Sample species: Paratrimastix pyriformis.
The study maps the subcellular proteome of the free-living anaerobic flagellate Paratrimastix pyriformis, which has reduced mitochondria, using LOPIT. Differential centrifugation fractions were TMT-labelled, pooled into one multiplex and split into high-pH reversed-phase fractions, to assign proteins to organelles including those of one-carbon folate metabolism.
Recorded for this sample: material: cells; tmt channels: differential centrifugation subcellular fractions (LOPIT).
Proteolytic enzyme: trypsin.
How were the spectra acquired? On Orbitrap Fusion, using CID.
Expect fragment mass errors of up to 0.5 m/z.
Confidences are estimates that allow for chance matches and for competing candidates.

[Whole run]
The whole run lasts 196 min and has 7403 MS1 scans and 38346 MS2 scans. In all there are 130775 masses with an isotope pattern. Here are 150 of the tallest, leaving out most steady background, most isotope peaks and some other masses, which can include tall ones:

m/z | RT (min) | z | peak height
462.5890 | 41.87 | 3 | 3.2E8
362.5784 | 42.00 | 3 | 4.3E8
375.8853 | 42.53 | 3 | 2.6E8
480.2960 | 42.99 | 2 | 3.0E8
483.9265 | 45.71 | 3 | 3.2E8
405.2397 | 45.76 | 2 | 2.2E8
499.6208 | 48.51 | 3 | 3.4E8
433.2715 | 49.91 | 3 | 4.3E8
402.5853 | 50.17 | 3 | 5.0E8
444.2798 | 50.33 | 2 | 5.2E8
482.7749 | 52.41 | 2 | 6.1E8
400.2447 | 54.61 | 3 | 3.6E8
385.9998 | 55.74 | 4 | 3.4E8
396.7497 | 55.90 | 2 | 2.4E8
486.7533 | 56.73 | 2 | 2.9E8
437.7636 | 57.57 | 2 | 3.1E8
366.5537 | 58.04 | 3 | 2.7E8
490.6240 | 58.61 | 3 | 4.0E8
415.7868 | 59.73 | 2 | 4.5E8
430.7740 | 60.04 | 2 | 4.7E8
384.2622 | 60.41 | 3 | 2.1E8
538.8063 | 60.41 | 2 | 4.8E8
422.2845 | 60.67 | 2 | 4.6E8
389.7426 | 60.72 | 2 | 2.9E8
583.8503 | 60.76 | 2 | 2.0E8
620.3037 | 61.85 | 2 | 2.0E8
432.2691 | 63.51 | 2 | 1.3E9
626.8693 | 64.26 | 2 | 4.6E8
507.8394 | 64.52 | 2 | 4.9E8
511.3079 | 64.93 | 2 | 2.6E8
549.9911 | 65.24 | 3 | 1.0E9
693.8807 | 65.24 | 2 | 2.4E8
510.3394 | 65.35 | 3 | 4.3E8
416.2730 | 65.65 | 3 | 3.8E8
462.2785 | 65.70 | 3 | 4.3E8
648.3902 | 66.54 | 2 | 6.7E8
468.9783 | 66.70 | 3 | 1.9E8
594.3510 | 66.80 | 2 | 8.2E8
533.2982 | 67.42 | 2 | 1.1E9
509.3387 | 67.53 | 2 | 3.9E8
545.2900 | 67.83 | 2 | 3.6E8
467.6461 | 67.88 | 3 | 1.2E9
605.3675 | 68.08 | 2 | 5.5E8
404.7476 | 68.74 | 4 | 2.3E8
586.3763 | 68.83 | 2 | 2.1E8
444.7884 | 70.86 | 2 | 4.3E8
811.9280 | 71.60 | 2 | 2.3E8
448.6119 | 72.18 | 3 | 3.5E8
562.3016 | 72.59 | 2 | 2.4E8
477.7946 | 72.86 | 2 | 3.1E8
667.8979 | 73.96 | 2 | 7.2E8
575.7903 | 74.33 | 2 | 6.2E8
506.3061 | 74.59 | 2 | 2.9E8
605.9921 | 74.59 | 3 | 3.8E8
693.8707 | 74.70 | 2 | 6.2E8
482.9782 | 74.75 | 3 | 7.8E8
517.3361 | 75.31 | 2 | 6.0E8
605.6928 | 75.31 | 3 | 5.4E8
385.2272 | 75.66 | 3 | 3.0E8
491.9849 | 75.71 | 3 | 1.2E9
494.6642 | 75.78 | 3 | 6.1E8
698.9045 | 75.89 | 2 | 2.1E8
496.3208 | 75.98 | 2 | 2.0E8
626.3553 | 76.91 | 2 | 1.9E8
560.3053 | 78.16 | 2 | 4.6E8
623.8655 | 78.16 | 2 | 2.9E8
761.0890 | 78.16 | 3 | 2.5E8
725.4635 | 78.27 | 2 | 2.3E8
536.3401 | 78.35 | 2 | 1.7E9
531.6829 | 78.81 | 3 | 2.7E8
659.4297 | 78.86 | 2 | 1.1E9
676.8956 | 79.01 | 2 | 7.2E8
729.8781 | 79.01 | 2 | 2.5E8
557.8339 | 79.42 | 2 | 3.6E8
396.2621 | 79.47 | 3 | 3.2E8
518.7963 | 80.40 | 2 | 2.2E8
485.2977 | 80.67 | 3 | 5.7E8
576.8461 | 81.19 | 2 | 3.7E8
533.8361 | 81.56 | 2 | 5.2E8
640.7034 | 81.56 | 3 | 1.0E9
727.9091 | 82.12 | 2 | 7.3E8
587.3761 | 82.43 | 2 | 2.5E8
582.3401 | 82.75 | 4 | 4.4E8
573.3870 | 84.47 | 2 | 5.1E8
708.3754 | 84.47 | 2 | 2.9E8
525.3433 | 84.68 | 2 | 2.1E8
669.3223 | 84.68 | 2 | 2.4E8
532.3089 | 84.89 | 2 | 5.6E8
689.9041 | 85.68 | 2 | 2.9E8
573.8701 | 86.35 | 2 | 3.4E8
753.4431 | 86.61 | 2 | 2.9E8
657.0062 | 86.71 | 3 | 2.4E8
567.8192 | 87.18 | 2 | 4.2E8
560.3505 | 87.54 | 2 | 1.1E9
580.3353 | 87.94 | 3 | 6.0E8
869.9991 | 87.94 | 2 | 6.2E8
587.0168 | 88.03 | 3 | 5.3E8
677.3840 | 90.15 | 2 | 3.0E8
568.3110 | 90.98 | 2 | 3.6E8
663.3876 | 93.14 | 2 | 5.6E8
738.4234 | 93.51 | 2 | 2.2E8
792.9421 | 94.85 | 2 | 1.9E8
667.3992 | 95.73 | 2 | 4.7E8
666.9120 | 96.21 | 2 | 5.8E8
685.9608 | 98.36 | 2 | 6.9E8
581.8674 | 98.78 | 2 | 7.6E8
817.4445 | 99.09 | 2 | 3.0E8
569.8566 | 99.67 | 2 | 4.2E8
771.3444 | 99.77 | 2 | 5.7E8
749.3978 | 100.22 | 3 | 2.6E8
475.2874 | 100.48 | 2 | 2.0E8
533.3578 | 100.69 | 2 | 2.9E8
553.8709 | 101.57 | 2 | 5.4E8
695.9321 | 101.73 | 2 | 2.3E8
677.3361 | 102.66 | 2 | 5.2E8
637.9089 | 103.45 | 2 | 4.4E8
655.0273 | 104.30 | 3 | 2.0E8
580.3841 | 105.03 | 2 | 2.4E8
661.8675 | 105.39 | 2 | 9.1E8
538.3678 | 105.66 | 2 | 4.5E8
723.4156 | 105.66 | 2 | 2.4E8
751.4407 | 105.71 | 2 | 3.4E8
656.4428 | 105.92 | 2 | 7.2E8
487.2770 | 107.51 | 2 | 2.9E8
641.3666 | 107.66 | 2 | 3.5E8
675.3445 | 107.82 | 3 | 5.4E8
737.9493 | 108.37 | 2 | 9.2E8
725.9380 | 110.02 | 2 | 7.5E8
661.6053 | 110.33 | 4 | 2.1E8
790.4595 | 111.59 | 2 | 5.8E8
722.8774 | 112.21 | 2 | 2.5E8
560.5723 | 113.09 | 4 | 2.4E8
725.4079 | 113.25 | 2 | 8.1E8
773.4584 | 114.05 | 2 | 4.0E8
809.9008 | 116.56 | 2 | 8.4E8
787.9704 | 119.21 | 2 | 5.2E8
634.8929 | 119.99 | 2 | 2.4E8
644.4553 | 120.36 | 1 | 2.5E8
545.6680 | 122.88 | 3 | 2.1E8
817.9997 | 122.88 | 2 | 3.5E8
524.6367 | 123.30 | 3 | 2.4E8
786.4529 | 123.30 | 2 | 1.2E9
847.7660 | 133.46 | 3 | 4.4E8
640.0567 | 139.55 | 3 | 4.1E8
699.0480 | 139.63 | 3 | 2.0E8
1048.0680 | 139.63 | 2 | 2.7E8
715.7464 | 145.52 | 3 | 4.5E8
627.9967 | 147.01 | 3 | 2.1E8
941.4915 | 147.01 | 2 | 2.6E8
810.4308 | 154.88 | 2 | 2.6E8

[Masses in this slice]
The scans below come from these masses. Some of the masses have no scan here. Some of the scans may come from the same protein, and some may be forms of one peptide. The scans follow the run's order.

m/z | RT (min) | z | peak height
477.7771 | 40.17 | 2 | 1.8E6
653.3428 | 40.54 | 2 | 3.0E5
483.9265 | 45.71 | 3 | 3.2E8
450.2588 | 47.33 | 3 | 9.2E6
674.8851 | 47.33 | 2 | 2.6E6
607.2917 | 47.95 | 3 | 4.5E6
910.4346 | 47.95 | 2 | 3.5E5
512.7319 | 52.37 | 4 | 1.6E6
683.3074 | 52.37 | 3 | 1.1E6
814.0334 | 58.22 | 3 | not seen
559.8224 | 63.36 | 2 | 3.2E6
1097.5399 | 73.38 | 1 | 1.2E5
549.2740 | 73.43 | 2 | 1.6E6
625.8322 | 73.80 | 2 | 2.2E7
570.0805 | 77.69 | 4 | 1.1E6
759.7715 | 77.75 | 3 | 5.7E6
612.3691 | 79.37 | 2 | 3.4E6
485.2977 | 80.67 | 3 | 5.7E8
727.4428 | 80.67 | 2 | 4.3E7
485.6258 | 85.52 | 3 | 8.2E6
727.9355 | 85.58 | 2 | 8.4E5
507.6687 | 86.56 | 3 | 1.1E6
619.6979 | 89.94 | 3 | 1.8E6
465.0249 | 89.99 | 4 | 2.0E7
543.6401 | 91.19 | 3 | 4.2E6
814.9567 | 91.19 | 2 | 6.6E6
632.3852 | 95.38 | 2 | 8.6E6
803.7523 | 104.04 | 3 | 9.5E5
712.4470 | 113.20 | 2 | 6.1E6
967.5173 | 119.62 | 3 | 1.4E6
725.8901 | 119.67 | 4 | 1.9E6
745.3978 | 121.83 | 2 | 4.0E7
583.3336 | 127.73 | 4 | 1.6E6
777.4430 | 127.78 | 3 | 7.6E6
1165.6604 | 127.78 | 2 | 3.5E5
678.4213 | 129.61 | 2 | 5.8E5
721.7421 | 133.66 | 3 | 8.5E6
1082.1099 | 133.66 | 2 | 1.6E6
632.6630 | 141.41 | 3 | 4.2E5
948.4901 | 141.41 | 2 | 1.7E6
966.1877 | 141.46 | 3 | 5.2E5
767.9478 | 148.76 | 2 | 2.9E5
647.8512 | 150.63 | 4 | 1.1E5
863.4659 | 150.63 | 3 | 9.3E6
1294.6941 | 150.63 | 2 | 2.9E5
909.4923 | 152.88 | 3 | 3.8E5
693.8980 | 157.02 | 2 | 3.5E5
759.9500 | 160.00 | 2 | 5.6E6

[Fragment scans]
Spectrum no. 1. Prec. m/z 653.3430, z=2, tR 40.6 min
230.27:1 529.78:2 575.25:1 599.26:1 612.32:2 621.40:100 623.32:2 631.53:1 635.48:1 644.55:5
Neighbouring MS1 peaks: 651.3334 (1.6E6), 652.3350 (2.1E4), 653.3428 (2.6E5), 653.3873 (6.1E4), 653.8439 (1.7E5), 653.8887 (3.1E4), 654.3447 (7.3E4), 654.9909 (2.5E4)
Matched peaks: b5 599.26, p-H2O++ 644.55
ID: [TMT6plex]-GTGPGSGIQM[Oxidation]R, weak, 60%

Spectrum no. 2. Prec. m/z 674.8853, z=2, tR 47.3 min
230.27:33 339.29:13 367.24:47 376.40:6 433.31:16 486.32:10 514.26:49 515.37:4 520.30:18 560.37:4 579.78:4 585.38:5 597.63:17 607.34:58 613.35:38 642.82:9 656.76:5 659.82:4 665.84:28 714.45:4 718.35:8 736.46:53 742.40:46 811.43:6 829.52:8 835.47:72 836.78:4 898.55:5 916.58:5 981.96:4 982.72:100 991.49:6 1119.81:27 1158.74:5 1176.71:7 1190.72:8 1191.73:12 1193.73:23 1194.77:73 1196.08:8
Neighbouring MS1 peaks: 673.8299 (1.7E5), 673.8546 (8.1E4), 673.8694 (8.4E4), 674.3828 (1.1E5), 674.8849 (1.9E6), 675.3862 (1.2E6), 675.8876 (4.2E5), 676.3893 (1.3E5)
Matched peaks: y1 +K[TMT6plex] 376.40, y2 +G 433.31, y3 +S 520.30, y4 +S 607.34, y5 +E 736.46, y6 +V 835.47, y7 +F 982.72, b1 +[TMT6plex]-H 367.24, b2 +F 514.26, b3 +V 613.35, b4 +E 742.40, b5 +S 829.52, b6 +S 916.58, y5-H2O 718.35, b5-H2O 811.43, b6-H2O 898.55, a1 339.29, a2 486.32, a3 585.38, a4 714.45, p-H2O++ 665.84, b2 iso1 515.37
ID: [TMT6plex]-HFVESSGK[TMT6plex], very strong, 99%

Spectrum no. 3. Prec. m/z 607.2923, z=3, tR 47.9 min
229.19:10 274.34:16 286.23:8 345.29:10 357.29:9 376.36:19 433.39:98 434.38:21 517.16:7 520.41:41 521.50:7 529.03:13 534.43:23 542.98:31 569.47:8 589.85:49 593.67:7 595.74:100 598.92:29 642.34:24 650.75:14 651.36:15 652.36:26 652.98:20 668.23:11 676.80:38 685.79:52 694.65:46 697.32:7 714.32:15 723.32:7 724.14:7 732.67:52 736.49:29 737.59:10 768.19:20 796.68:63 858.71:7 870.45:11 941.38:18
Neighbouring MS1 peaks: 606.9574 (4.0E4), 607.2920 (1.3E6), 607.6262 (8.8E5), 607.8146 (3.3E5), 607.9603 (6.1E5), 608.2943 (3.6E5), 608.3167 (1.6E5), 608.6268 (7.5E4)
Against scan 2, this peptide measures about 471.10 Da heavier. The peaks in common include that scan's y1, y2, y3 and y5.
Matched peaks: y1 +K[TMT6plex] 376.36, y2 +G 433.39, y3 +S 520.41, y5 +ES 736.49, y10++ 652.36, y11++ +C[Carbamidomethyl] 732.67, y12++ +A 768.19, y13++ +G 796.68, y14+++ +N 569.47, b2 +NN 229.19, b3 +G 286.23, b4 +A 357.29, b5 +C[Carbamidomethyl] 517.16, b10++ 542.98, b12++ +ES 650.75, b13++ +S 694.65, y2 iso1 434.38, y3 iso1 521.50, y5 iso1 737.59
ID: NNGAC[Carbamidomethyl]PSHFVESSGK[TMT6plex], very strong, 99%

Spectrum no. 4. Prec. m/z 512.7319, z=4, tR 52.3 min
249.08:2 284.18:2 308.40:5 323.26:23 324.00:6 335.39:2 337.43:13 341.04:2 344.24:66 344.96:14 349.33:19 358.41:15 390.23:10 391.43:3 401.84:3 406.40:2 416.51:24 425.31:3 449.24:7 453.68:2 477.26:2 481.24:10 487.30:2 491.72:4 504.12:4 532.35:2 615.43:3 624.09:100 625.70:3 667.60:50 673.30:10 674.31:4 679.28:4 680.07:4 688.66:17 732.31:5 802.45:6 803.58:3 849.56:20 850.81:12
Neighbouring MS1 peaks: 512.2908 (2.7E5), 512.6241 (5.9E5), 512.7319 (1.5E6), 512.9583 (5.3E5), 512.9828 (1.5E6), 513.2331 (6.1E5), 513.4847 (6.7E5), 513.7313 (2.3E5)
Matched peaks: y3 +NC[Carbamidomethyl]R 449.24, y5++ +EH 358.41, y9++ 624.09, y9+++ 416.51, y10++ +E 688.66, b1 +[TMT6plex]-C[Carbamidomethyl] 390.23, b2 +P 487.30, b3 +W 673.30, b3++ 337.43, b4 +E 802.45, b8++ 667.60, b3 iso1 674.31, b4 iso1 803.58
ID: [TMT6plex]-C[Carbamidomethyl]PWEPYRDEHNC[Carbamidomethyl]R, very strong, 99%

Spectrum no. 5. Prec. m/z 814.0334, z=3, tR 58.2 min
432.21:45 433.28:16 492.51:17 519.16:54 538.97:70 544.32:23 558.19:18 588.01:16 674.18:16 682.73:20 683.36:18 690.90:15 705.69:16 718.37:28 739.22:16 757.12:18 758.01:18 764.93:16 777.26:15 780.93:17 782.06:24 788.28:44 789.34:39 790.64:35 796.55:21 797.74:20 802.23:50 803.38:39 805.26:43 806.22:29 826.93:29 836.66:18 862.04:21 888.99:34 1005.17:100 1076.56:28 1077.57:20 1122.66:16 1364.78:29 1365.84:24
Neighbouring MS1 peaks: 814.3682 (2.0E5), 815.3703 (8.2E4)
Matched peaks: y3 +PC[Carbamidomethyl]R 432.21, y4 +S 519.16, y6 +AQ 718.37, y9 +PC[Carbamidomethyl]T 1076.56, y9++ 538.97, b2 +[TMT6plex]-YV 492.51, b5 +SQE 836.66, b8 +GND 1122.66, b10 +QN 1364.78, b10++ 682.73, b13++ +PC[Carbamidomethyl]T 862.04, b16++ +AQS 1005.17, y3 iso1 433.28, y9 iso1 1077.57, b10 iso1 1365.84
ID: [TMT6plex]-YVSQEGNDQNPC[Carbamidomethyl]TAQSPC[Carbamidomethyl]R, strong, 90%

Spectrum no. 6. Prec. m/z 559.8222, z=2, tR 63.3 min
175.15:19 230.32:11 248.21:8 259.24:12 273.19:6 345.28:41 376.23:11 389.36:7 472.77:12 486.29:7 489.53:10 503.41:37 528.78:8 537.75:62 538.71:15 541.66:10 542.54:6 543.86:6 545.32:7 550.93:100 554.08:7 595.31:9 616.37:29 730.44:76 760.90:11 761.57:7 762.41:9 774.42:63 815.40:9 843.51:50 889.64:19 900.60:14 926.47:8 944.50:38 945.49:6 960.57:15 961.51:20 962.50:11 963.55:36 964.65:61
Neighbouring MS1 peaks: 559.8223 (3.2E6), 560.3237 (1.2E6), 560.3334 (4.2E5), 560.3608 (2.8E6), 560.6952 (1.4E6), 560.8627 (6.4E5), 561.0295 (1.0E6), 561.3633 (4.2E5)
Matched peaks: y1 +R 175.15, y3 +IT 389.36, y4 +N 503.41, y7 +GTL 774.42, b1 +[TMT6plex]-D 345.28, b5 730.44, b6 +I 843.51, b7 +T 944.50, y2-NH3 259.24, b7-H2O 926.47, y5 or b4 616.37, p-H2O++ 550.93, b7 iso1 945.49
ID: [TMT6plex]-DGTLNITR, very strong, 99%

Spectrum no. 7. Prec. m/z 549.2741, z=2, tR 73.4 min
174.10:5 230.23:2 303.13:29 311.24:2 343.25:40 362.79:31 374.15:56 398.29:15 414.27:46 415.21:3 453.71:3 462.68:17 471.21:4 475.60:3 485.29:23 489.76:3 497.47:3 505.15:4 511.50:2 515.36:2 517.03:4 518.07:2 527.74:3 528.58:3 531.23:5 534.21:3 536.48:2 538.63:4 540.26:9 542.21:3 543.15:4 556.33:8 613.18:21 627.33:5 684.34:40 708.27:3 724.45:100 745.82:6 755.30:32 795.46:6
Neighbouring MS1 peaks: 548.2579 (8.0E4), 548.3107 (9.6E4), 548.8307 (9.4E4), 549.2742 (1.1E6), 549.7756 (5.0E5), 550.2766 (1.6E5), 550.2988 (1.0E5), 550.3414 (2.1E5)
Matched peaks: y3 +PAR 343.25, y4 +A 414.27, y5 +A 485.29, y6 +A 556.33, y7 +A 627.33, y8 +P 724.45, y8++ 362.79, y9 +A 795.46, y9++ 398.29, y10++ +E 462.68, b1 +[Acetyl]-M 174.10, b2 +E 303.13, b3 +A 374.15, b4 +P 471.21, b5 +A 542.21, b6 +A 613.18, b7 +A 684.34, b8 +A 755.30, p-H2O++ 540.26, y4 iso1 415.21
ID: [Acetyl]-MEAPAAAAPAR, very strong, 99%

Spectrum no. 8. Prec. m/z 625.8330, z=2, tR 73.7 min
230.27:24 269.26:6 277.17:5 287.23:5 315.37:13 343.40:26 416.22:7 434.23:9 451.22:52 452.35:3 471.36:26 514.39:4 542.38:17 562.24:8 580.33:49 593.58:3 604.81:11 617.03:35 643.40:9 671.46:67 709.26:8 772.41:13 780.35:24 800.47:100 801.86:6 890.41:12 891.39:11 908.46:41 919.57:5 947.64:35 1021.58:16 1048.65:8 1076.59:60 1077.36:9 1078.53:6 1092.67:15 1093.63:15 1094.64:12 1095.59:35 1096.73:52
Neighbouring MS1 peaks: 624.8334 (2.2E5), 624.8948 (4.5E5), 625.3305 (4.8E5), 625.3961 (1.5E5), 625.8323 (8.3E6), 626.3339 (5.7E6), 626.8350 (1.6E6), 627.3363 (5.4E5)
Matched peaks: y3 +FER 451.22, y4 +E 580.33, y5 +E 709.26, y6 +A 780.35, y7 +Q 908.46, b1 +[TMT6plex]-L 343.40, b2 +Q 471.36, b3 +A 542.38, b4 +E 671.46, b5 +E 800.47, b6 +F 947.64, b7 +E 1076.59, y2-NH3 287.23, y3-NH3 434.23, y4-H2O 562.24, y7-H2O 890.41, a1 315.37, a3 514.39, a4 643.40, a6 919.57, p-H2O++ 617.03, y3 iso1 452.35
ID: [TMT6plex]-LQAEEFER, very strong, 99%

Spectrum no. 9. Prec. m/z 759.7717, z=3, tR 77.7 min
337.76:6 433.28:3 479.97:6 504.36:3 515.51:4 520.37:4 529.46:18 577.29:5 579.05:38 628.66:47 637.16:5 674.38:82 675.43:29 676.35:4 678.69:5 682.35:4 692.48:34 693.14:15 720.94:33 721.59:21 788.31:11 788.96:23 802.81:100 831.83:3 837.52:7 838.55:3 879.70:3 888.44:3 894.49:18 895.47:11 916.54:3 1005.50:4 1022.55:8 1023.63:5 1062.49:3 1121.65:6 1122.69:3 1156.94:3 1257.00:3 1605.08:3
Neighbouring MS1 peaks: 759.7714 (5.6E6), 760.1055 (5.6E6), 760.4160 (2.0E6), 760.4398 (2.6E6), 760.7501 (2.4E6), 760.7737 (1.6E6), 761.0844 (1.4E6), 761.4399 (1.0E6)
Matched peaks: y2 +GK[TMT6plex] 433.28, y3 +S 520.37, y4 +G 577.29, y5 +P 674.38, y5++ 337.76, y6 +Y 837.52, y7 +G 894.49, y8 +Q 1022.55, y9 +V 1121.65, y13++ 788.96, b4++ 479.97, b5++ +V 529.46, b6++ +V 579.05, b7++ +V 628.66, b8++ +Q 692.48, b9++ +G 720.94, b10++ +Y 802.81, b12++ +PG 879.70, y8-NH3 1005.50, y5 iso1 675.43, y6 iso1 838.55, y7 iso1 895.47, y8 iso1 1023.63, y9 iso1 1122.69
ID: [TMT6plex]-K[TMT6plex]NPC[Carbamidomethyl]VVVQGYPGSGK[TMT6plex], very strong, 99%

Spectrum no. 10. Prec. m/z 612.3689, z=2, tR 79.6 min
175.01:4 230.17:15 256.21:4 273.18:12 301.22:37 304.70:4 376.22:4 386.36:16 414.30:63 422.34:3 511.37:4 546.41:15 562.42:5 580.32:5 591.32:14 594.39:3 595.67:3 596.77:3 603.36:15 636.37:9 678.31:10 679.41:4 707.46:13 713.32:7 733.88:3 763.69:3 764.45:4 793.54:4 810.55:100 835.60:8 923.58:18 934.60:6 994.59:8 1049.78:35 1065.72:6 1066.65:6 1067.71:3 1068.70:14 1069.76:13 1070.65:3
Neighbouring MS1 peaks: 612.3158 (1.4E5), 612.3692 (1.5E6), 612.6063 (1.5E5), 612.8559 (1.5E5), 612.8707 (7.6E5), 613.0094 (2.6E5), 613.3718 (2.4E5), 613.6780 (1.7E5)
Matched peaks: y1 +R 175.01, y6 713.32, y7 +P 810.55, y8 +L 923.58, b1 +[TMT6plex]-A 301.22, b2 +L 414.30, b3 +P 511.37, b5 +PV 707.46, b6 +Q 835.60, b7 +V 934.60, b8 +D 1049.78, y7-NH3 793.54, a1 273.18, a2 386.36, a4 580.32, p-H2O++ 603.36
ID: [TMT6plex]-ALPPVQVDR, very strong, 98%

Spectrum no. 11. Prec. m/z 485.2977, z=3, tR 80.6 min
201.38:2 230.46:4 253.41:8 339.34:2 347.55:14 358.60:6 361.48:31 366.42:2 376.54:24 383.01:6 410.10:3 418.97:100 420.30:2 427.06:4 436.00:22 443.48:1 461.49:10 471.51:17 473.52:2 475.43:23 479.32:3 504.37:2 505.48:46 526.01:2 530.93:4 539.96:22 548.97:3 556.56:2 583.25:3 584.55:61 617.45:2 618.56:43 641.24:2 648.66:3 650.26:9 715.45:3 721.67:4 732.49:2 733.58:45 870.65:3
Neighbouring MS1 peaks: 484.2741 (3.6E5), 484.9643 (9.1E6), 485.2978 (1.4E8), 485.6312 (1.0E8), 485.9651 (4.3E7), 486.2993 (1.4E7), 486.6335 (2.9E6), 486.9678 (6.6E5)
Matched peaks: y1 +K[TMT6plex] 376.54, y2 +E 505.48, y2++ 253.41, y3 +L 618.56, y4 +D 733.58, y5 +H 870.65, y5++ 436.00, y7++ +IL 548.97, b2 +[TMT6plex]-QI 471.51, b3 +L 584.55, b4 +H 721.67, b4++ 361.48, b5++ +D 418.97, b6++ +L 475.43, b7-H2O++ 530.93, a2 443.48, a3 556.56, b7++ or y7-H2O++ 539.96
ID: [TMT6plex]-QILHDLEK[TMT6plex], very strong, 99%

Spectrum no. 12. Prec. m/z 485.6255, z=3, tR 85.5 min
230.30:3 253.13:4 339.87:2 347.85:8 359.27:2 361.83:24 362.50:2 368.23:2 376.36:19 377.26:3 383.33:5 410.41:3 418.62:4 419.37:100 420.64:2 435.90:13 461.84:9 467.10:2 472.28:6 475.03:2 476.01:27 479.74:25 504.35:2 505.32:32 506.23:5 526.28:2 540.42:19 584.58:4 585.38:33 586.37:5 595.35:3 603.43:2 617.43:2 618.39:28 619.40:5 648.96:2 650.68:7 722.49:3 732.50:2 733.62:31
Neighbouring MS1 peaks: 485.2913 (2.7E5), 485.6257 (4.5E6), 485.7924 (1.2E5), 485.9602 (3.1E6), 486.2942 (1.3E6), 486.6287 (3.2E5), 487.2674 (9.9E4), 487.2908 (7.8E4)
Relative to scan 11, this peptide measures about 0.98 Da heavier. Shared peaks include scan 11's b4++, b5++, y1, y2, y2++, y3, y4 and y5++.
Matched peaks: y1 +K[TMT6plex] 376.36, y2 +E 505.32, y2++ 253.13, y3 +L 618.39, y4 +D 733.62, y5++ +H 435.90, b2 +[TMT6plex]-Q[Deamidated]I 472.28, b3 +L 585.38, b4 +H 722.49, b4++ 361.83, b5++ +D 419.37, b6++ +L 476.01, b7++ +E 540.42, p-H2O+++ 479.74, y1 iso1 377.26, y2 iso1 506.23, b3 iso1 586.37, y3 iso1 619.40
ID: [TMT6plex]-Q[Deamidated]ILHDLEK[TMT6plex], very strong, 99%

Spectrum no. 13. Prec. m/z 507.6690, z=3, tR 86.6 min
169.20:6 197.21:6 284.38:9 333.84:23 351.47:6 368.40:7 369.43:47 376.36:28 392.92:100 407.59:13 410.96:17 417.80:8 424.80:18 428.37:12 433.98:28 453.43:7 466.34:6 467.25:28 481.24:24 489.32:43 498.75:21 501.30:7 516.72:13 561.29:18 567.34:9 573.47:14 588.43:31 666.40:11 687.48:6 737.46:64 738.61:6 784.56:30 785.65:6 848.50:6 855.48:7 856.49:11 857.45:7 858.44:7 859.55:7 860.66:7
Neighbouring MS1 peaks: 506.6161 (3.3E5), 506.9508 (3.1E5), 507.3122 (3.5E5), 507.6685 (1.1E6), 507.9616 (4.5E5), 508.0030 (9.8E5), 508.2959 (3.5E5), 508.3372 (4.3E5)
Matched peaks: y1 +K[TMT6plex] 376.36, y2 +I 489.32, y3 +V 588.43, y4 +V 687.48, y5 +P 784.56, y5++ 392.92, y6 +A 855.48, y6++ 428.37, b3 +[TMT6plex]-SLH 567.34, b3++ 284.38, b4 +V 666.40, b4++ 333.84, b5 +A 737.46, b5++ 369.43, b6++ +P 417.80, b7++ +V 467.25, b8++ +V 516.72, b9++ +I 573.47, b5 iso1 738.61, y5 iso1 785.65
ID: [TMT6plex]-SLHVAPVVIK[TMT6plex], very strong, 99%

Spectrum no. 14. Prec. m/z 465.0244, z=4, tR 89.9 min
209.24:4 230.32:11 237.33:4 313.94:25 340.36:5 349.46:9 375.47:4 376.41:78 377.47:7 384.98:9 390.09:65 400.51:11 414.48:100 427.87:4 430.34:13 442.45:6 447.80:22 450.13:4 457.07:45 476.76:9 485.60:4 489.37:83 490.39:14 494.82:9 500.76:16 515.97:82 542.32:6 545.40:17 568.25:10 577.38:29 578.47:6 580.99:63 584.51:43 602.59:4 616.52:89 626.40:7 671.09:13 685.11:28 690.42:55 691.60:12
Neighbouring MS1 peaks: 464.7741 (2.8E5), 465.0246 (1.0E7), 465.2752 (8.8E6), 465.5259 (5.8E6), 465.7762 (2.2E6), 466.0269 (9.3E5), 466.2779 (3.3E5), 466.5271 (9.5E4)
Matched peaks: y1 +K[TMT6plex] 376.41, y2 +L 489.37, y3 +H 626.40, y3++ 313.94, y4++ +A 349.46, y5++ +A 384.98, y7++ +VY 515.97, y8++ +H 584.51, y8+++ 390.09, y10+++ +FI 476.76, b2 +[TMT6plex]-AE 430.34, b3 +F 577.38, b4 +I 690.42, b5++ +H 414.48, b7++ +VY 545.40, b8++ +A 580.99, b9++ +A 616.52, b10++ +H 685.11, b10+++ 457.07, b11+++ +L 494.82, y1 iso1 377.47, y2 iso1 490.39, b3 iso1 578.47, b4 iso1 691.60
ID: [TMT6plex]-AEFIHVYAAHLK[TMT6plex], very strong, 99%

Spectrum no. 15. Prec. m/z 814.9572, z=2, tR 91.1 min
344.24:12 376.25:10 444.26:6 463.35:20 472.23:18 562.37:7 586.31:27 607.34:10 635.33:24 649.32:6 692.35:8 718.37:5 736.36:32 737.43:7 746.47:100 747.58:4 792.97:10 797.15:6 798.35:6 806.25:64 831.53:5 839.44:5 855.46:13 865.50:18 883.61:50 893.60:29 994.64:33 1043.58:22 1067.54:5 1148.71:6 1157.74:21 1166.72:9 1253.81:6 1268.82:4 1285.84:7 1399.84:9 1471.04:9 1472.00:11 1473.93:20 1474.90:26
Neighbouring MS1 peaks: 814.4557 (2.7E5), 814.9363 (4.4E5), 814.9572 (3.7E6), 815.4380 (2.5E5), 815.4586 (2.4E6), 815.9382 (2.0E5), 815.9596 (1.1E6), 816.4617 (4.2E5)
Matched peaks: y1 +K[TMT6plex] 376.25, y2 +S 463.35, y3 +V 562.37, y4 +S 649.32, y5 +P 746.47, y6 +F 893.60, y7 +T 994.64, y8 +Y 1157.74, y9 +Q 1285.84, b1 +[TMT6plex]-N 344.24, b2 +Q 472.23, b3 +Y 635.33, b4 +T 736.36, b5 +F 883.61, b7 +PS 1067.54, b8 +V 1166.72, b9 +S 1253.81, y9-NH3 1268.82, b4-H2O 718.37, b5-H2O 865.50, b8-H2O 1148.71, a2 444.26, a3 607.34, a5 855.46, p-H2O++ 806.25, b4 iso1 737.43, y5 iso1 747.58
ID: [TMT6plex]-NQYTFPSVSK[TMT6plex], very strong, 99%

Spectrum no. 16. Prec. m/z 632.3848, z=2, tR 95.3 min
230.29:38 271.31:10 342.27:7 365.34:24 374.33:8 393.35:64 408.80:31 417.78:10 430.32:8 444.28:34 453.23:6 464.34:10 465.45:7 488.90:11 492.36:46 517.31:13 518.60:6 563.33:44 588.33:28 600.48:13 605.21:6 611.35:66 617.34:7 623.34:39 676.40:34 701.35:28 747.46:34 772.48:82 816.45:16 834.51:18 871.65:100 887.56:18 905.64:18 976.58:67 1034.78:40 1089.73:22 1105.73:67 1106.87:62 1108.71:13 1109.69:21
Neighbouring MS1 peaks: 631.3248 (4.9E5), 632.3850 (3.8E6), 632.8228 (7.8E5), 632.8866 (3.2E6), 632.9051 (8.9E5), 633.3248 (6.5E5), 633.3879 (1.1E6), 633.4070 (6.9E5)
Matched peaks: y4 430.32, y5 +S 517.31, y6 +A 588.33, y7 +L 701.35, y8 +A 772.48, y9 +V 871.65, b1 +[TMT6plex]-Y 393.35, b2 +V 492.36, b3 +A 563.33, b4 +L 676.40, b5 +A 747.46, b6 +S 834.51, b7 +A 905.64, b8 +A 976.58, b9 +I 1089.73, b6-H2O 816.45, b7-H2O 887.56, a1 365.34, a2 464.34, p-H2O++ 623.34
ID: [TMT6plex]-YVALASAAIR, very strong, 99%

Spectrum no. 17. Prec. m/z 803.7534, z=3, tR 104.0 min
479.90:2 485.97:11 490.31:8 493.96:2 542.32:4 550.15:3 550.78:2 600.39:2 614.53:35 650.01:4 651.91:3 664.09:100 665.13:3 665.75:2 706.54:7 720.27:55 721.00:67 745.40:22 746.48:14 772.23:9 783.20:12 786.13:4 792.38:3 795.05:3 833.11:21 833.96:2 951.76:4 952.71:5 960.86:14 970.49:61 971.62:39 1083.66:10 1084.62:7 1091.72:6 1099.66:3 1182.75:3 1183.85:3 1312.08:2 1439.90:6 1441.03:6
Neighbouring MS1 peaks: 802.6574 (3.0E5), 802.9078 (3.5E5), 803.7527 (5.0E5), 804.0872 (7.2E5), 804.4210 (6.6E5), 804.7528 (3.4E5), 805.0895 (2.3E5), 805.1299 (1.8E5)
Matched peaks: y4 490.31, y7 +PGT 745.40, y9 +PQ 970.49, y9++ 485.97, y10 +L 1083.66, y10++ 542.32, y11 +V 1182.75, b7++ 493.96, b8 +L 1099.66, b9++ +Q 614.53, b10++ +V 664.09, b11 +L 1439.90, b11++ 720.27, b13++ +PQ 833.11, b16++ +PGT 960.86, y9 iso1 971.62, y10 iso1 1084.62, b11 iso1 1441.03
ID: [TMT6plex]-IHSGAC[Carbamidomethyl]MLQVLPQPGTPMSR, strong, 90%

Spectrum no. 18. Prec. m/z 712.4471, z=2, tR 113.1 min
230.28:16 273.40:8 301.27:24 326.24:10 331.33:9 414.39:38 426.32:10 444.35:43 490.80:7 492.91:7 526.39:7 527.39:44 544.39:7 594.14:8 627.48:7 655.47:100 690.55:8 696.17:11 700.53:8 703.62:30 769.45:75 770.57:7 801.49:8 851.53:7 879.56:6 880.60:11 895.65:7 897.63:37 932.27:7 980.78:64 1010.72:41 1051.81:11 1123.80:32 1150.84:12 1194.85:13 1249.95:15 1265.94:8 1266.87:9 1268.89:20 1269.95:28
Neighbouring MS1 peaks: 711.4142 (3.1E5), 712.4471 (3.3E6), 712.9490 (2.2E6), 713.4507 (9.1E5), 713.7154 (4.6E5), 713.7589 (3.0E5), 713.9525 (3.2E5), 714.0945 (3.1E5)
Matched peaks: y4 444.35, y7 +PVE 769.45, y8 +Q 897.63, y9 +L 1010.72, y10 +L 1123.80, b1 +[TMT6plex]-A 301.27, b2 +L 414.39, b3 +L 527.39, b4 +Q 655.47, b6 +PV 851.53, b7 +E 980.78, b8 +A 1051.81, b9 +V 1150.84, b10 +V 1249.95, y4-H2O 426.32, y8-H2O 879.56, y8-NH3 880.60, a1 273.40, a4 627.48, p-H2O++ 703.62, y7 iso1 770.57
ID: [TMT6plex]-ALLQPVEAVVR, very strong, 99%

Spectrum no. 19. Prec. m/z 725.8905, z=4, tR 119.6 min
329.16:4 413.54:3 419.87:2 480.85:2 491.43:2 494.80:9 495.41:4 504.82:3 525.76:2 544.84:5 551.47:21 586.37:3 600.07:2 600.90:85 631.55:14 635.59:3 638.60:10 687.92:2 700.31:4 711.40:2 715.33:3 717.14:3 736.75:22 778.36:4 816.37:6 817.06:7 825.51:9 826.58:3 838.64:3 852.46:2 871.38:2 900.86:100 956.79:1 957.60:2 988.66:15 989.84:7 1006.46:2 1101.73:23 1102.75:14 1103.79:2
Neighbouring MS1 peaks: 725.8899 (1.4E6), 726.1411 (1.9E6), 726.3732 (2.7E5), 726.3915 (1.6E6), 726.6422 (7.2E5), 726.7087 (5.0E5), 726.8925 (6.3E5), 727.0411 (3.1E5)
Matched peaks: y5 838.64, y5++ 419.87, y9++ 631.55, y11++ +PL 736.75, y12++ +C[Carbamidomethyl] 816.37, y12+++ 544.84, y14++ +PA 900.86, y14+++ 600.90, y15+++ +L 638.60, b7 825.51, b8 +Y 988.66, b8++ 494.80, b9 +L 1101.73, b9++ 551.47, b11++ +PA 635.59, b7 iso1 826.58, b8 iso1 989.84, b9 iso1 1102.75
ID: [TMT6plex]-PALAEGGYLPAC[Carbamidomethyl]PLPNPDPDHIK[TMT6plex], strong, 90%

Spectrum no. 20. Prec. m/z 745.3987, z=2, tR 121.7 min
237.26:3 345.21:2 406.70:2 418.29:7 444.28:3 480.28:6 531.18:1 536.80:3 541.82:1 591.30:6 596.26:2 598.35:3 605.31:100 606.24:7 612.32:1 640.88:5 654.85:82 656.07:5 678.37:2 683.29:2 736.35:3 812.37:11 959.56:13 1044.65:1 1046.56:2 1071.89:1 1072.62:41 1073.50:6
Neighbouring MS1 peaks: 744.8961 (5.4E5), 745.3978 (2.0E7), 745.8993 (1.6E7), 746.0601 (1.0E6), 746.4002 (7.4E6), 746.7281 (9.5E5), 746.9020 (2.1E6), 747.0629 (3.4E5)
Matched peaks: y3 +HVY 418.29, y5 +FI 678.37, y9 1046.56, b1 +[TMT6plex]-D 345.21, b2 +V 444.28, b6 812.37, b7 +F 959.56, b8 +I 1072.62, b9++ +H 605.31, b10++ +V 654.85, p-H2O++ 736.35, b8 iso1 1073.50
ID: [TMT6plex]-DVPAAEFIHVY, very strong, 99%

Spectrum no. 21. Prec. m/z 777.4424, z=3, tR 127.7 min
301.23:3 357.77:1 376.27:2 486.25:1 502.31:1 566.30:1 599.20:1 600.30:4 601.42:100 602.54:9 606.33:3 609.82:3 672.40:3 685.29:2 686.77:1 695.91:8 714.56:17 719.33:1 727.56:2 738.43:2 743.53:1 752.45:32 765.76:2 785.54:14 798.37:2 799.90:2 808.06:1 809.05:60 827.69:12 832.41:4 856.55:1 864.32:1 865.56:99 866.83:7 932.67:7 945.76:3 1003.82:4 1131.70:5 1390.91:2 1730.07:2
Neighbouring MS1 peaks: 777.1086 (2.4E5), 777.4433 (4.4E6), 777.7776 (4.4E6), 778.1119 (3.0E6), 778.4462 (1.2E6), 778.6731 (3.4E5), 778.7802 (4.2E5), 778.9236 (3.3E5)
Matched peaks: y1 +K[TMT6plex] 376.27, y4 +IPQ 714.56, y5 +L 827.69, y9++ 600.30, b4 672.40, b5 +I 785.54, b6 +F 932.67, b7 +A 1003.82, b8 +Q 1131.70, b9++ +S 609.82, b11++ +GD 695.91, b12++ +I 752.45, b13++ +L 809.05, b3 or y3 601.42, y14++ or b14++ 865.56
ID: [TMT6plex]-DQQAIFAQSGDILIPQK[TMT6plex], very strong, 99%

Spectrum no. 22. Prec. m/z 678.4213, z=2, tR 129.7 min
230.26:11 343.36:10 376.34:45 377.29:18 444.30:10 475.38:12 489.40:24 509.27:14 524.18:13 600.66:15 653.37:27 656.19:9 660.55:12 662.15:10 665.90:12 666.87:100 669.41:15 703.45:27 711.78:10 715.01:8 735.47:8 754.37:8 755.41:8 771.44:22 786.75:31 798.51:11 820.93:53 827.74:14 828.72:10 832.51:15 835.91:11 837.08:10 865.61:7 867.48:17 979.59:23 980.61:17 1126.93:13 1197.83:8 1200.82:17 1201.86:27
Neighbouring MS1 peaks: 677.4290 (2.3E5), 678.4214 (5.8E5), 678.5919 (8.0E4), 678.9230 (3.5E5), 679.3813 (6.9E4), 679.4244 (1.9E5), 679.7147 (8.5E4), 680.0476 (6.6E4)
Matched peaks: y1 +K[TMT6plex] 376.34, y2 +L 489.40, y4 +TI 703.45, y5 +E 832.51, y6 +F 979.59, b1 +[TMT6plex]-F 377.29, b2 +F 524.18, b3 +E 653.37, b4 +T 754.37, b5 +I 867.48, b6 +L 980.61, y4-H2O++ 343.36, p-H2O++ 669.41
ID: [TMT6plex]-FFETILK[TMT6plex], very strong, 99%

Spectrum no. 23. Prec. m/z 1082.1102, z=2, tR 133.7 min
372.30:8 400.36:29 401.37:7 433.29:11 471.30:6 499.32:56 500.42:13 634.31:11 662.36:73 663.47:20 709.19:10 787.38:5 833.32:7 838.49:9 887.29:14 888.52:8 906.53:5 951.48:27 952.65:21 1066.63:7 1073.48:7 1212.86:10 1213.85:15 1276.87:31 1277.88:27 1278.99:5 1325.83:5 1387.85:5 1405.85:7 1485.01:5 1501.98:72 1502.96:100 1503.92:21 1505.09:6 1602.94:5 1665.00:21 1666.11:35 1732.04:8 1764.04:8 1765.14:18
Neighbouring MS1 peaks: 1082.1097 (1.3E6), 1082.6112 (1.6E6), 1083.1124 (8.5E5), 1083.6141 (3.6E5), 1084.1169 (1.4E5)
Matched peaks: y2 +GK[TMT6plex] 433.29, y4 +FE 709.19, y5 +E 838.49, y6 +I 951.48, y7 +D 1066.63, y9 +PL 1276.87, y11 +PQ 1501.98, y12 +Y 1665.00, y12++ 833.32, y13 +V 1764.04, b2 +[TMT6plex]-AV 400.36, b3 +V 499.32, b4 +Y 662.36, b6 +PQ 887.29, b9 +PLD 1212.86, b10 +I 1325.83, y10-NH3 1387.85, y11-NH3 1485.01, a2 372.30, a3 471.30, a4 634.31, b2 iso1 401.37, b3 iso1 500.42, b4 iso1 663.47, y6 iso1 952.65, y9 iso1 1277.88
ID: [TMT6plex]-AVVYPQPLDIEFEGK[TMT6plex], very strong, 99%

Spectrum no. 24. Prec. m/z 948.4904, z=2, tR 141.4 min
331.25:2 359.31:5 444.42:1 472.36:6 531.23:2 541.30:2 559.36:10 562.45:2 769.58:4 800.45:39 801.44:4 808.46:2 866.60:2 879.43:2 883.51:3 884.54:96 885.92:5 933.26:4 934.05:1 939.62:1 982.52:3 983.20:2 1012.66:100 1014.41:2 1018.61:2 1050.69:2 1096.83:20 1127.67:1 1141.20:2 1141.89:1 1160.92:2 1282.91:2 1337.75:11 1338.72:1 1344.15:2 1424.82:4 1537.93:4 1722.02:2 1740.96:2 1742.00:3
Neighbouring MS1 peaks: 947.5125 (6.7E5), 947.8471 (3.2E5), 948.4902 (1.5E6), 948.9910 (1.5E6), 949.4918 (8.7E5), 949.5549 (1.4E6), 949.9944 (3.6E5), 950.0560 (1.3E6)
Matched peaks: y5 800.45, y7 +PD 1012.66, y10 +PLD 1337.75, y11 +S 1424.82, y12 +L 1537.93, b1 +[TMT6plex]-E 359.31, b2 +L 472.36, b3 +S 559.36, b5 +PL 769.58, b6 +D 884.54, b8 +PD 1096.83, b12 1722.02, b6-H2O 866.60, a1 331.25, a2 444.42, y5 iso1 801.44, y10 iso1 1338.72
ID: [TMT6plex]-ELSPLDPDWYYIR, very strong, 99%

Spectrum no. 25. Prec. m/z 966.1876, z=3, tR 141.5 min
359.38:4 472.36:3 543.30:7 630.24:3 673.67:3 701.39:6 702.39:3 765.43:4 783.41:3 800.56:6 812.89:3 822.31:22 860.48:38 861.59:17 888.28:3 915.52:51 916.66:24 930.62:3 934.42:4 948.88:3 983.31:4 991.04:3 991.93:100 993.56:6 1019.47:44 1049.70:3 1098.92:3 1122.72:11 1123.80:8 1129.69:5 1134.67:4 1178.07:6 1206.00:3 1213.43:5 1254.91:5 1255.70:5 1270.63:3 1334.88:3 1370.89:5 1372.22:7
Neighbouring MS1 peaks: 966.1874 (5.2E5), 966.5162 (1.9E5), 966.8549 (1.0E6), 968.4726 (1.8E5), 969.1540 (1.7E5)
Matched peaks: y5 860.48, y8 +PGN[Deamidated] 1129.69, y11++ +PFR 765.43, y12++ +I 822.31, y15++ +PIE 991.93, y17++ +VD 1098.92, y20++ +ASA 1213.43, b2 +[TMT6plex]-EL 472.36, b3 +A 543.30, b4 +S 630.24, b5 +A 701.39, b6 +V 800.56, b7 +D 915.52, b10 +PIE 1254.91, b17++ 1019.47, b5 iso1 702.39, y5 iso1 861.59, b7 iso1 916.66
ID: [TMT6plex]-ELASAVDPIEIPFRPGN[Deamidated]SSFYK[TMT6plex], strong, 95%

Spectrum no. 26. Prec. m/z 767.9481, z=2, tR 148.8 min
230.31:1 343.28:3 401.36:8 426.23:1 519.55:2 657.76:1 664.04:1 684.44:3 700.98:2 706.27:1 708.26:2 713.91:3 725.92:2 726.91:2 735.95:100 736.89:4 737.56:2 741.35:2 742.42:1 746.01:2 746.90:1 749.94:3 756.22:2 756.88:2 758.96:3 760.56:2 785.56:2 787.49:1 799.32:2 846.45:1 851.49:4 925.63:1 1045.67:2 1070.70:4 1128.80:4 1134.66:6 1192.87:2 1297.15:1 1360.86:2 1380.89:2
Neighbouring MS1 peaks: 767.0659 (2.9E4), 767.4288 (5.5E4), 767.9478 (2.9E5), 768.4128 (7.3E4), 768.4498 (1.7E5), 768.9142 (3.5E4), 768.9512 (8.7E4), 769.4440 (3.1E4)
Matched peaks: y3 +LLR 401.36, y6 +PAD 684.44, y7 +T 785.56, y9 +FL 1045.67, b1 +[TMT6plex]-I 343.28, b5 851.49, b8 +PAD 1134.66, b10 +LL 1360.86, p-H2O++ 758.96
ID: [TMT6plex]-IM[Oxidation]FLTPADLLR, strong, 90%

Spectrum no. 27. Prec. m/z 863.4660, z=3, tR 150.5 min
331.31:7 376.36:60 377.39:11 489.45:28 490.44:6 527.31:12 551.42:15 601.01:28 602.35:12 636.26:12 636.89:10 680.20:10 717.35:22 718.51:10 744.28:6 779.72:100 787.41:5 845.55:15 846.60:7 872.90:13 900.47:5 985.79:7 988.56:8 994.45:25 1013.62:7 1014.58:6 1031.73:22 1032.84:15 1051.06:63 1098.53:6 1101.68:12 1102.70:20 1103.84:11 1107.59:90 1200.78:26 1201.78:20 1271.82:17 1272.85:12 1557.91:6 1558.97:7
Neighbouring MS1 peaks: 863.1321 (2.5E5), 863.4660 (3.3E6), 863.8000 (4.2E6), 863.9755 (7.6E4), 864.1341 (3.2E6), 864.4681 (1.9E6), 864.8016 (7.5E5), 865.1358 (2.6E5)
Matched peaks: y1 +K[TMT6plex] 376.36, y2 +L 489.45, y3 +L 602.35, y4 +D 717.35, y5 +Q 845.55, y7 +AW 1102.70, b1 +[TMT6plex]-T 331.31, b3 +PV 527.31, b7 988.56, b8 +L 1101.68, b8++ 551.42, b9 +V 1200.78, b9++ 601.01, b10 +A 1271.82, b10++ 636.26, b11++ +S 680.20, b13 +QA 1557.91, b13++ 779.72, b14++ +W 872.90, b16++ +QD 994.45, y6-H2O 1013.62, y6 or y16++ 1031.73, y1 iso1 377.39, y2 iso1 490.44, y4 iso1 718.51, y5 iso1 846.60, y7 iso1 1103.84, b9 iso1 1201.78, b10 iso1 1272.85
ID: [TMT6plex]-TPVAC[Carbamidomethyl]DDLVASQAWQDLLK[TMT6plex], very strong, 99%

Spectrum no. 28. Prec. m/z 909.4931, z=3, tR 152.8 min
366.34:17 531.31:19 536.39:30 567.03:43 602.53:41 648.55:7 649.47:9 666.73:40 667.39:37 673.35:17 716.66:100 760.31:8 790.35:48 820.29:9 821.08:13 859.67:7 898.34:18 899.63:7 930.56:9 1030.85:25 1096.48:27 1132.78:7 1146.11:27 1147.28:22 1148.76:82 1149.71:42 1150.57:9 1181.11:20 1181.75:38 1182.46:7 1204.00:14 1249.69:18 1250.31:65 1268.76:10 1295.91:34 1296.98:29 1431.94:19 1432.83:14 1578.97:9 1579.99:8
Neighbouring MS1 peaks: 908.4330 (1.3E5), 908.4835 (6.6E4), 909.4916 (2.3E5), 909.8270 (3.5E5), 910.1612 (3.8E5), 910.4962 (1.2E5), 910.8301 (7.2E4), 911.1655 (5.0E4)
Matched peaks: y3 +HPL 366.34, y5 +VA 536.39, y6 +L 649.47, y11 1148.76, y12 +F 1295.91, y12++ 648.55, b4 673.35, b7++ +PQY 531.31, b8 +A 1132.78, b8++ 567.03, b9 +A 1204.00, b9++ 602.53, b11 +EV 1431.94, b11++ 716.66, b12 +F 1578.97, b12++ 790.35, b18++ 1096.48, b19++ +V 1146.11, b20++ +A 1181.11, b21++ +H 1249.69, b15-H2O++ 930.56, b17-H2O++ 1030.85, y11 iso1 1149.71, y12 iso1 1296.98, b11 iso1 1432.83, b12 iso1 1579.99
ID: [TMT6plex]-TTQLPQYAAEVFPDSTVLVAHPL, strong, 90%

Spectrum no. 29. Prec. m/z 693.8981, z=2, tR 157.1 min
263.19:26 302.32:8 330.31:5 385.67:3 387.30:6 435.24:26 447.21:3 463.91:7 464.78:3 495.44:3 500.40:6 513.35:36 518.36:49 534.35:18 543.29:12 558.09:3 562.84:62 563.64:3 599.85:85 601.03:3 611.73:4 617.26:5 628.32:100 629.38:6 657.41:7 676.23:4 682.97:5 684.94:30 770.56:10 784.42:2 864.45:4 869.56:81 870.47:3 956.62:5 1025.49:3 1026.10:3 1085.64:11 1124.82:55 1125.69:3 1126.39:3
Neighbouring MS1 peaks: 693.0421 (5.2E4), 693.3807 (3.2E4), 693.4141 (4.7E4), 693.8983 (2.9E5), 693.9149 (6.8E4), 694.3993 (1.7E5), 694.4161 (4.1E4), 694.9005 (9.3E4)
Matched peaks: y3 +LGL 302.32, y5 +SE 518.36, y6 +V 617.26, b2 +[TMT6plex]-GC[Carbamidomethyl] 447.21, b4 +PI 657.41, b5 +L 770.56, b6 +V 869.56, b7 +S 956.62, b8 +E 1085.64, y5-H2O 500.40, p-H2O++ 684.94, b6 iso1 870.47
ID: [TMT6plex]-GC[Carbamidomethyl]PILVSELGL, very strong, 99%

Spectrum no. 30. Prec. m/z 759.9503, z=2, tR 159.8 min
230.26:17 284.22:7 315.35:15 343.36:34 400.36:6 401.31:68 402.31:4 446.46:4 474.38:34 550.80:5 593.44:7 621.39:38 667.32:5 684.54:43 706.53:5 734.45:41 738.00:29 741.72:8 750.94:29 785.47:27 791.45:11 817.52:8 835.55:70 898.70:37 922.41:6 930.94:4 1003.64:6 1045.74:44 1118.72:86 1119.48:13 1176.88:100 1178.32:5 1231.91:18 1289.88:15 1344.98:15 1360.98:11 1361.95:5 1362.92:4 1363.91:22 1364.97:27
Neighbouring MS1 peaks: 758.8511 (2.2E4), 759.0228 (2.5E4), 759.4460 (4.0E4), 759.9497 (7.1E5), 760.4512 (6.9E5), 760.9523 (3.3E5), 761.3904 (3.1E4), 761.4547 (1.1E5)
Against scan 26, the neutral mass is about 16.00 Da lighter. Recurring here: scan 26's b1, y3, y6, y7 and y9. Shifted by that mass: that scan's b5 to 835.55, b8 to 1118.72, b10 to 1344.98.
Matched peaks: y3 +LLR 401.31, y6 +PAD 684.54, y7 +T 785.47, y8 +L 898.70, y9 +F 1045.74, y10 +M 1176.88, b1 +[TMT6plex]-I 343.36, b2 +M 474.38, b3 +F 621.39, b4 +L 734.45, b5 +T 835.55, b7 +PA 1003.64, b8 +D 1118.72, b9 +L 1231.91, b10 +L 1344.98, y6-NH3 667.32, b5-H2O 817.52, a1 315.35, a2 446.46, a3 593.44, a4 706.53, p-H2O++ 750.94, y3 iso1 402.31
ID: [TMT6plex]-IMFLTPADLLR, very strong, 99%

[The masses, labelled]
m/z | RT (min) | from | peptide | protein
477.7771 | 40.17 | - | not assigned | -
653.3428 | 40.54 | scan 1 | [TMT6plex]-GTGPGSGIQM[Oxidation]R (uncertain) | RING-type domain-containing protein (A0ABQ8UUW8), if the peptide is right
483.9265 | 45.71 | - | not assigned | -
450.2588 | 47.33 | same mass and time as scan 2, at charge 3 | [TMT6plex]-HFVESSGK[TMT6plex] | 40S ribosomal protein S19-1 (A0ABQ8UC38)
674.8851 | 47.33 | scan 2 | [TMT6plex]-HFVESSGK[TMT6plex] | 40S ribosomal protein S19-1 (A0ABQ8UC38)
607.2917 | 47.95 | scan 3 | NNGAC[Carbamidomethyl]PSHFVESSGK[TMT6plex] | 40S ribosomal protein S19-1 (A0ABQ8UC38)
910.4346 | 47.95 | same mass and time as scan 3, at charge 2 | NNGAC[Carbamidomethyl]PSHFVESSGK[TMT6plex] | 40S ribosomal protein S19-1 (A0ABQ8UC38)
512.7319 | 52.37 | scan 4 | [TMT6plex]-C[Carbamidomethyl]PWEPYRDEHNC[Carbamidomethyl]R | RING-type domain-containing protein (A0ABQ8UUW8)
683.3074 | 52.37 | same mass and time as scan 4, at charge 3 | [TMT6plex]-C[Carbamidomethyl]PWEPYRDEHNC[Carbamidomethyl]R | RING-type domain-containing protein (A0ABQ8UUW8)
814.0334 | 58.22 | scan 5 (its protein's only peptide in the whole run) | [TMT6plex]-YVSQEGNDQNPC[Carbamidomethyl]TAQSPC[Carbamidomethyl]R | Protein kinase domain-containing protein (A0ABQ8UME0) (rests on one peptide)
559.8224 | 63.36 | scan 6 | [TMT6plex]-DGTLNITR | RING-type domain-containing protein (A0ABQ8UUW8)
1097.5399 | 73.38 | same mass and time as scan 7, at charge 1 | [Acetyl]-MEAPAAAAPAR | 40S ribosomal protein S19-1 (A0ABQ8UC38)
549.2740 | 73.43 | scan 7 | [Acetyl]-MEAPAAAAPAR | 40S ribosomal protein S19-1 (A0ABQ8UC38)
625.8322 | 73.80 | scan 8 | [TMT6plex]-LQAEEFER | RING-type domain-containing protein (A0ABQ8UUW8)
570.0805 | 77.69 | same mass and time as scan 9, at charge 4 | [TMT6plex]-K[TMT6plex]NPC[Carbamidomethyl]VVVQGYPGSGK[TMT6plex] | RING-type domain-containing protein (A0ABQ8UUW8)
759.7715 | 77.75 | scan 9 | [TMT6plex]-K[TMT6plex]NPC[Carbamidomethyl]VVVQGYPGSGK[TMT6plex] | RING-type domain-containing protein (A0ABQ8UUW8)
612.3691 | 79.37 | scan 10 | [TMT6plex]-ALPPVQVDR | RING-type domain-containing protein (A0ABQ8UUW8)
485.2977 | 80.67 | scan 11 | [TMT6plex]-QILHDLEK[TMT6plex] | 40S ribosomal protein S19-1 (A0ABQ8UC38)
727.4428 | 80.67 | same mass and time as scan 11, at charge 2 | [TMT6plex]-QILHDLEK[TMT6plex] | 40S ribosomal protein S19-1 (A0ABQ8UC38)
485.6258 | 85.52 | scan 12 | [TMT6plex]-Q[Deamidated]ILHDLEK[TMT6plex] | 40S ribosomal protein S19-1 (A0ABQ8UC38)
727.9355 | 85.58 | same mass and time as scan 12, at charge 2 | [TMT6plex]-Q[Deamidated]ILHDLEK[TMT6plex] | 40S ribosomal protein S19-1 (A0ABQ8UC38)
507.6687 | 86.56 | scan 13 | [TMT6plex]-SLHVAPVVIK[TMT6plex] | RING-type domain-containing protein (A0ABQ8UUW8)
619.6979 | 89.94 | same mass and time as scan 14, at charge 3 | [TMT6plex]-AEFIHVYAAHLK[TMT6plex] | 40S ribosomal protein S19-1 (A0ABQ8UC38)
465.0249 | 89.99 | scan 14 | [TMT6plex]-AEFIHVYAAHLK[TMT6plex] | 40S ribosomal protein S19-1 (A0ABQ8UC38)
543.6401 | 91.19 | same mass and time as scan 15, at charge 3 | [TMT6plex]-NQYTFPSVSK[TMT6plex] | RING-type domain-containing protein (A0ABQ8UUW8)
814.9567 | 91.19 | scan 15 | [TMT6plex]-NQYTFPSVSK[TMT6plex] | RING-type domain-containing protein (A0ABQ8UUW8)
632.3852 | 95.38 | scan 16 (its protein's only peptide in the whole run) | [TMT6plex]-YVALASAAIR | Uncharacterized protein (A0ABQ8USX0) (rests on one peptide)
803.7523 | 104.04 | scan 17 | [TMT6plex]-IHSGAC[Carbamidomethyl]MLQVLPQPGTPMSR | RING-type domain-containing protein (A0ABQ8UUW8)
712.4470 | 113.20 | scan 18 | [TMT6plex]-ALLQPVEAVVR | RING-type domain-containing protein (A0ABQ8UUW8)
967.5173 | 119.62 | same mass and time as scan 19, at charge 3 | [TMT6plex]-PALAEGGYLPAC[Carbamidomethyl]PLPNPDPDHIK[TMT6plex] | RING-type domain-containing protein (A0ABQ8UUW8)
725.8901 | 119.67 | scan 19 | [TMT6plex]-PALAEGGYLPAC[Carbamidomethyl]PLPNPDPDHIK[TMT6plex] | RING-type domain-containing protein (A0ABQ8UUW8)
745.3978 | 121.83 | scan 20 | [TMT6plex]-DVPAAEFIHVY | 40S ribosomal protein S19-1 (A0ABQ8UC38)
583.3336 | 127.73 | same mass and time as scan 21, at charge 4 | [TMT6plex]-DQQAIFAQSGDILIPQK[TMT6plex] | RING-type domain-containing protein (A0ABQ8UUW8)
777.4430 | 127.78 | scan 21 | [TMT6plex]-DQQAIFAQSGDILIPQK[TMT6plex] | RING-type domain-containing protein (A0ABQ8UUW8)
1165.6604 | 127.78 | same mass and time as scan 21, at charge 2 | [TMT6plex]-DQQAIFAQSGDILIPQK[TMT6plex] | RING-type domain-containing protein (A0ABQ8UUW8)
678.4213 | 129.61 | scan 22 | [TMT6plex]-FFETILK[TMT6plex] | RING-type domain-containing protein (A0ABQ8UUW8)
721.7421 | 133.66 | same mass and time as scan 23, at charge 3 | [TMT6plex]-AVVYPQPLDIEFEGK[TMT6plex] | RING-type domain-containing protein (A0ABQ8UUW8)
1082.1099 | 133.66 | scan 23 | [TMT6plex]-AVVYPQPLDIEFEGK[TMT6plex] | RING-type domain-containing protein (A0ABQ8UUW8)
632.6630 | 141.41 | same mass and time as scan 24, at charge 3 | [TMT6plex]-ELSPLDPDWYYIR | 40S ribosomal protein S19-1 (A0ABQ8UC38)
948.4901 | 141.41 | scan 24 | [TMT6plex]-ELSPLDPDWYYIR | 40S ribosomal protein S19-1 (A0ABQ8UC38)
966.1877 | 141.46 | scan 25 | [TMT6plex]-ELASAVDPIEIPFRPGN[Deamidated]SSFYK[TMT6plex] | RING-type domain-containing protein (A0ABQ8UUW8)
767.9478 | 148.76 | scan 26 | [TMT6plex]-IM[Oxidation]FLTPADLLR | RING-type domain-containing protein (A0ABQ8UUW8)
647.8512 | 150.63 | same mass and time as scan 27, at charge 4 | [TMT6plex]-TPVAC[Carbamidomethyl]DDLVASQAWQDLLK[TMT6plex] | RING-type domain-containing protein (A0ABQ8UUW8)
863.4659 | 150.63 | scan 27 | [TMT6plex]-TPVAC[Carbamidomethyl]DDLVASQAWQDLLK[TMT6plex] | RING-type domain-containing protein (A0ABQ8UUW8)
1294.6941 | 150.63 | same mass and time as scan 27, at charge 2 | [TMT6plex]-TPVAC[Carbamidomethyl]DDLVASQAWQDLLK[TMT6plex] | RING-type domain-containing protein (A0ABQ8UUW8)
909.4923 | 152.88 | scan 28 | [TMT6plex]-TTQLPQYAAEVFPDSTVLVAHPL | RING-type domain-containing protein (A0ABQ8UUW8)
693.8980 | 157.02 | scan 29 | [TMT6plex]-GC[Carbamidomethyl]PILVSELGL | RING-type domain-containing protein (A0ABQ8UUW8)
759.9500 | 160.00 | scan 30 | [TMT6plex]-IMFLTPADLLR | RING-type domain-containing protein (A0ABQ8UUW8)

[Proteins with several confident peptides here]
- Scans 2, 3, 7, 11, 12, 14, 20 and 24: 7 peptides of 40S ribosomal protein S19-1 (PAPYR_9405, A0ABQ8UC38). These scans cover residues 1-11, 18-33, 54-66, 94-108 and 112-119 of its 182 residues.
- Scans 4, 6, 8, 9, 10, 13, 15, 17, 18, 19, 21, 22, 23, 25, 26, 27, 28, 29 and 30: 18 peptides of RING-type domain-containing protein (PAPYR_2627, A0ABQ8UUW8). These scans cover residues 44-65, 187-196, 281-318, 360-370, 821-831, 852-860, 904-923, 935-942, 1019-1029, 1094-1110, 1183-1192, 1270-1291, 1467-1485, 1559-1566, 1765-1787 and 1836-1848 of its 2011 residues. Scan 1 may belong here too.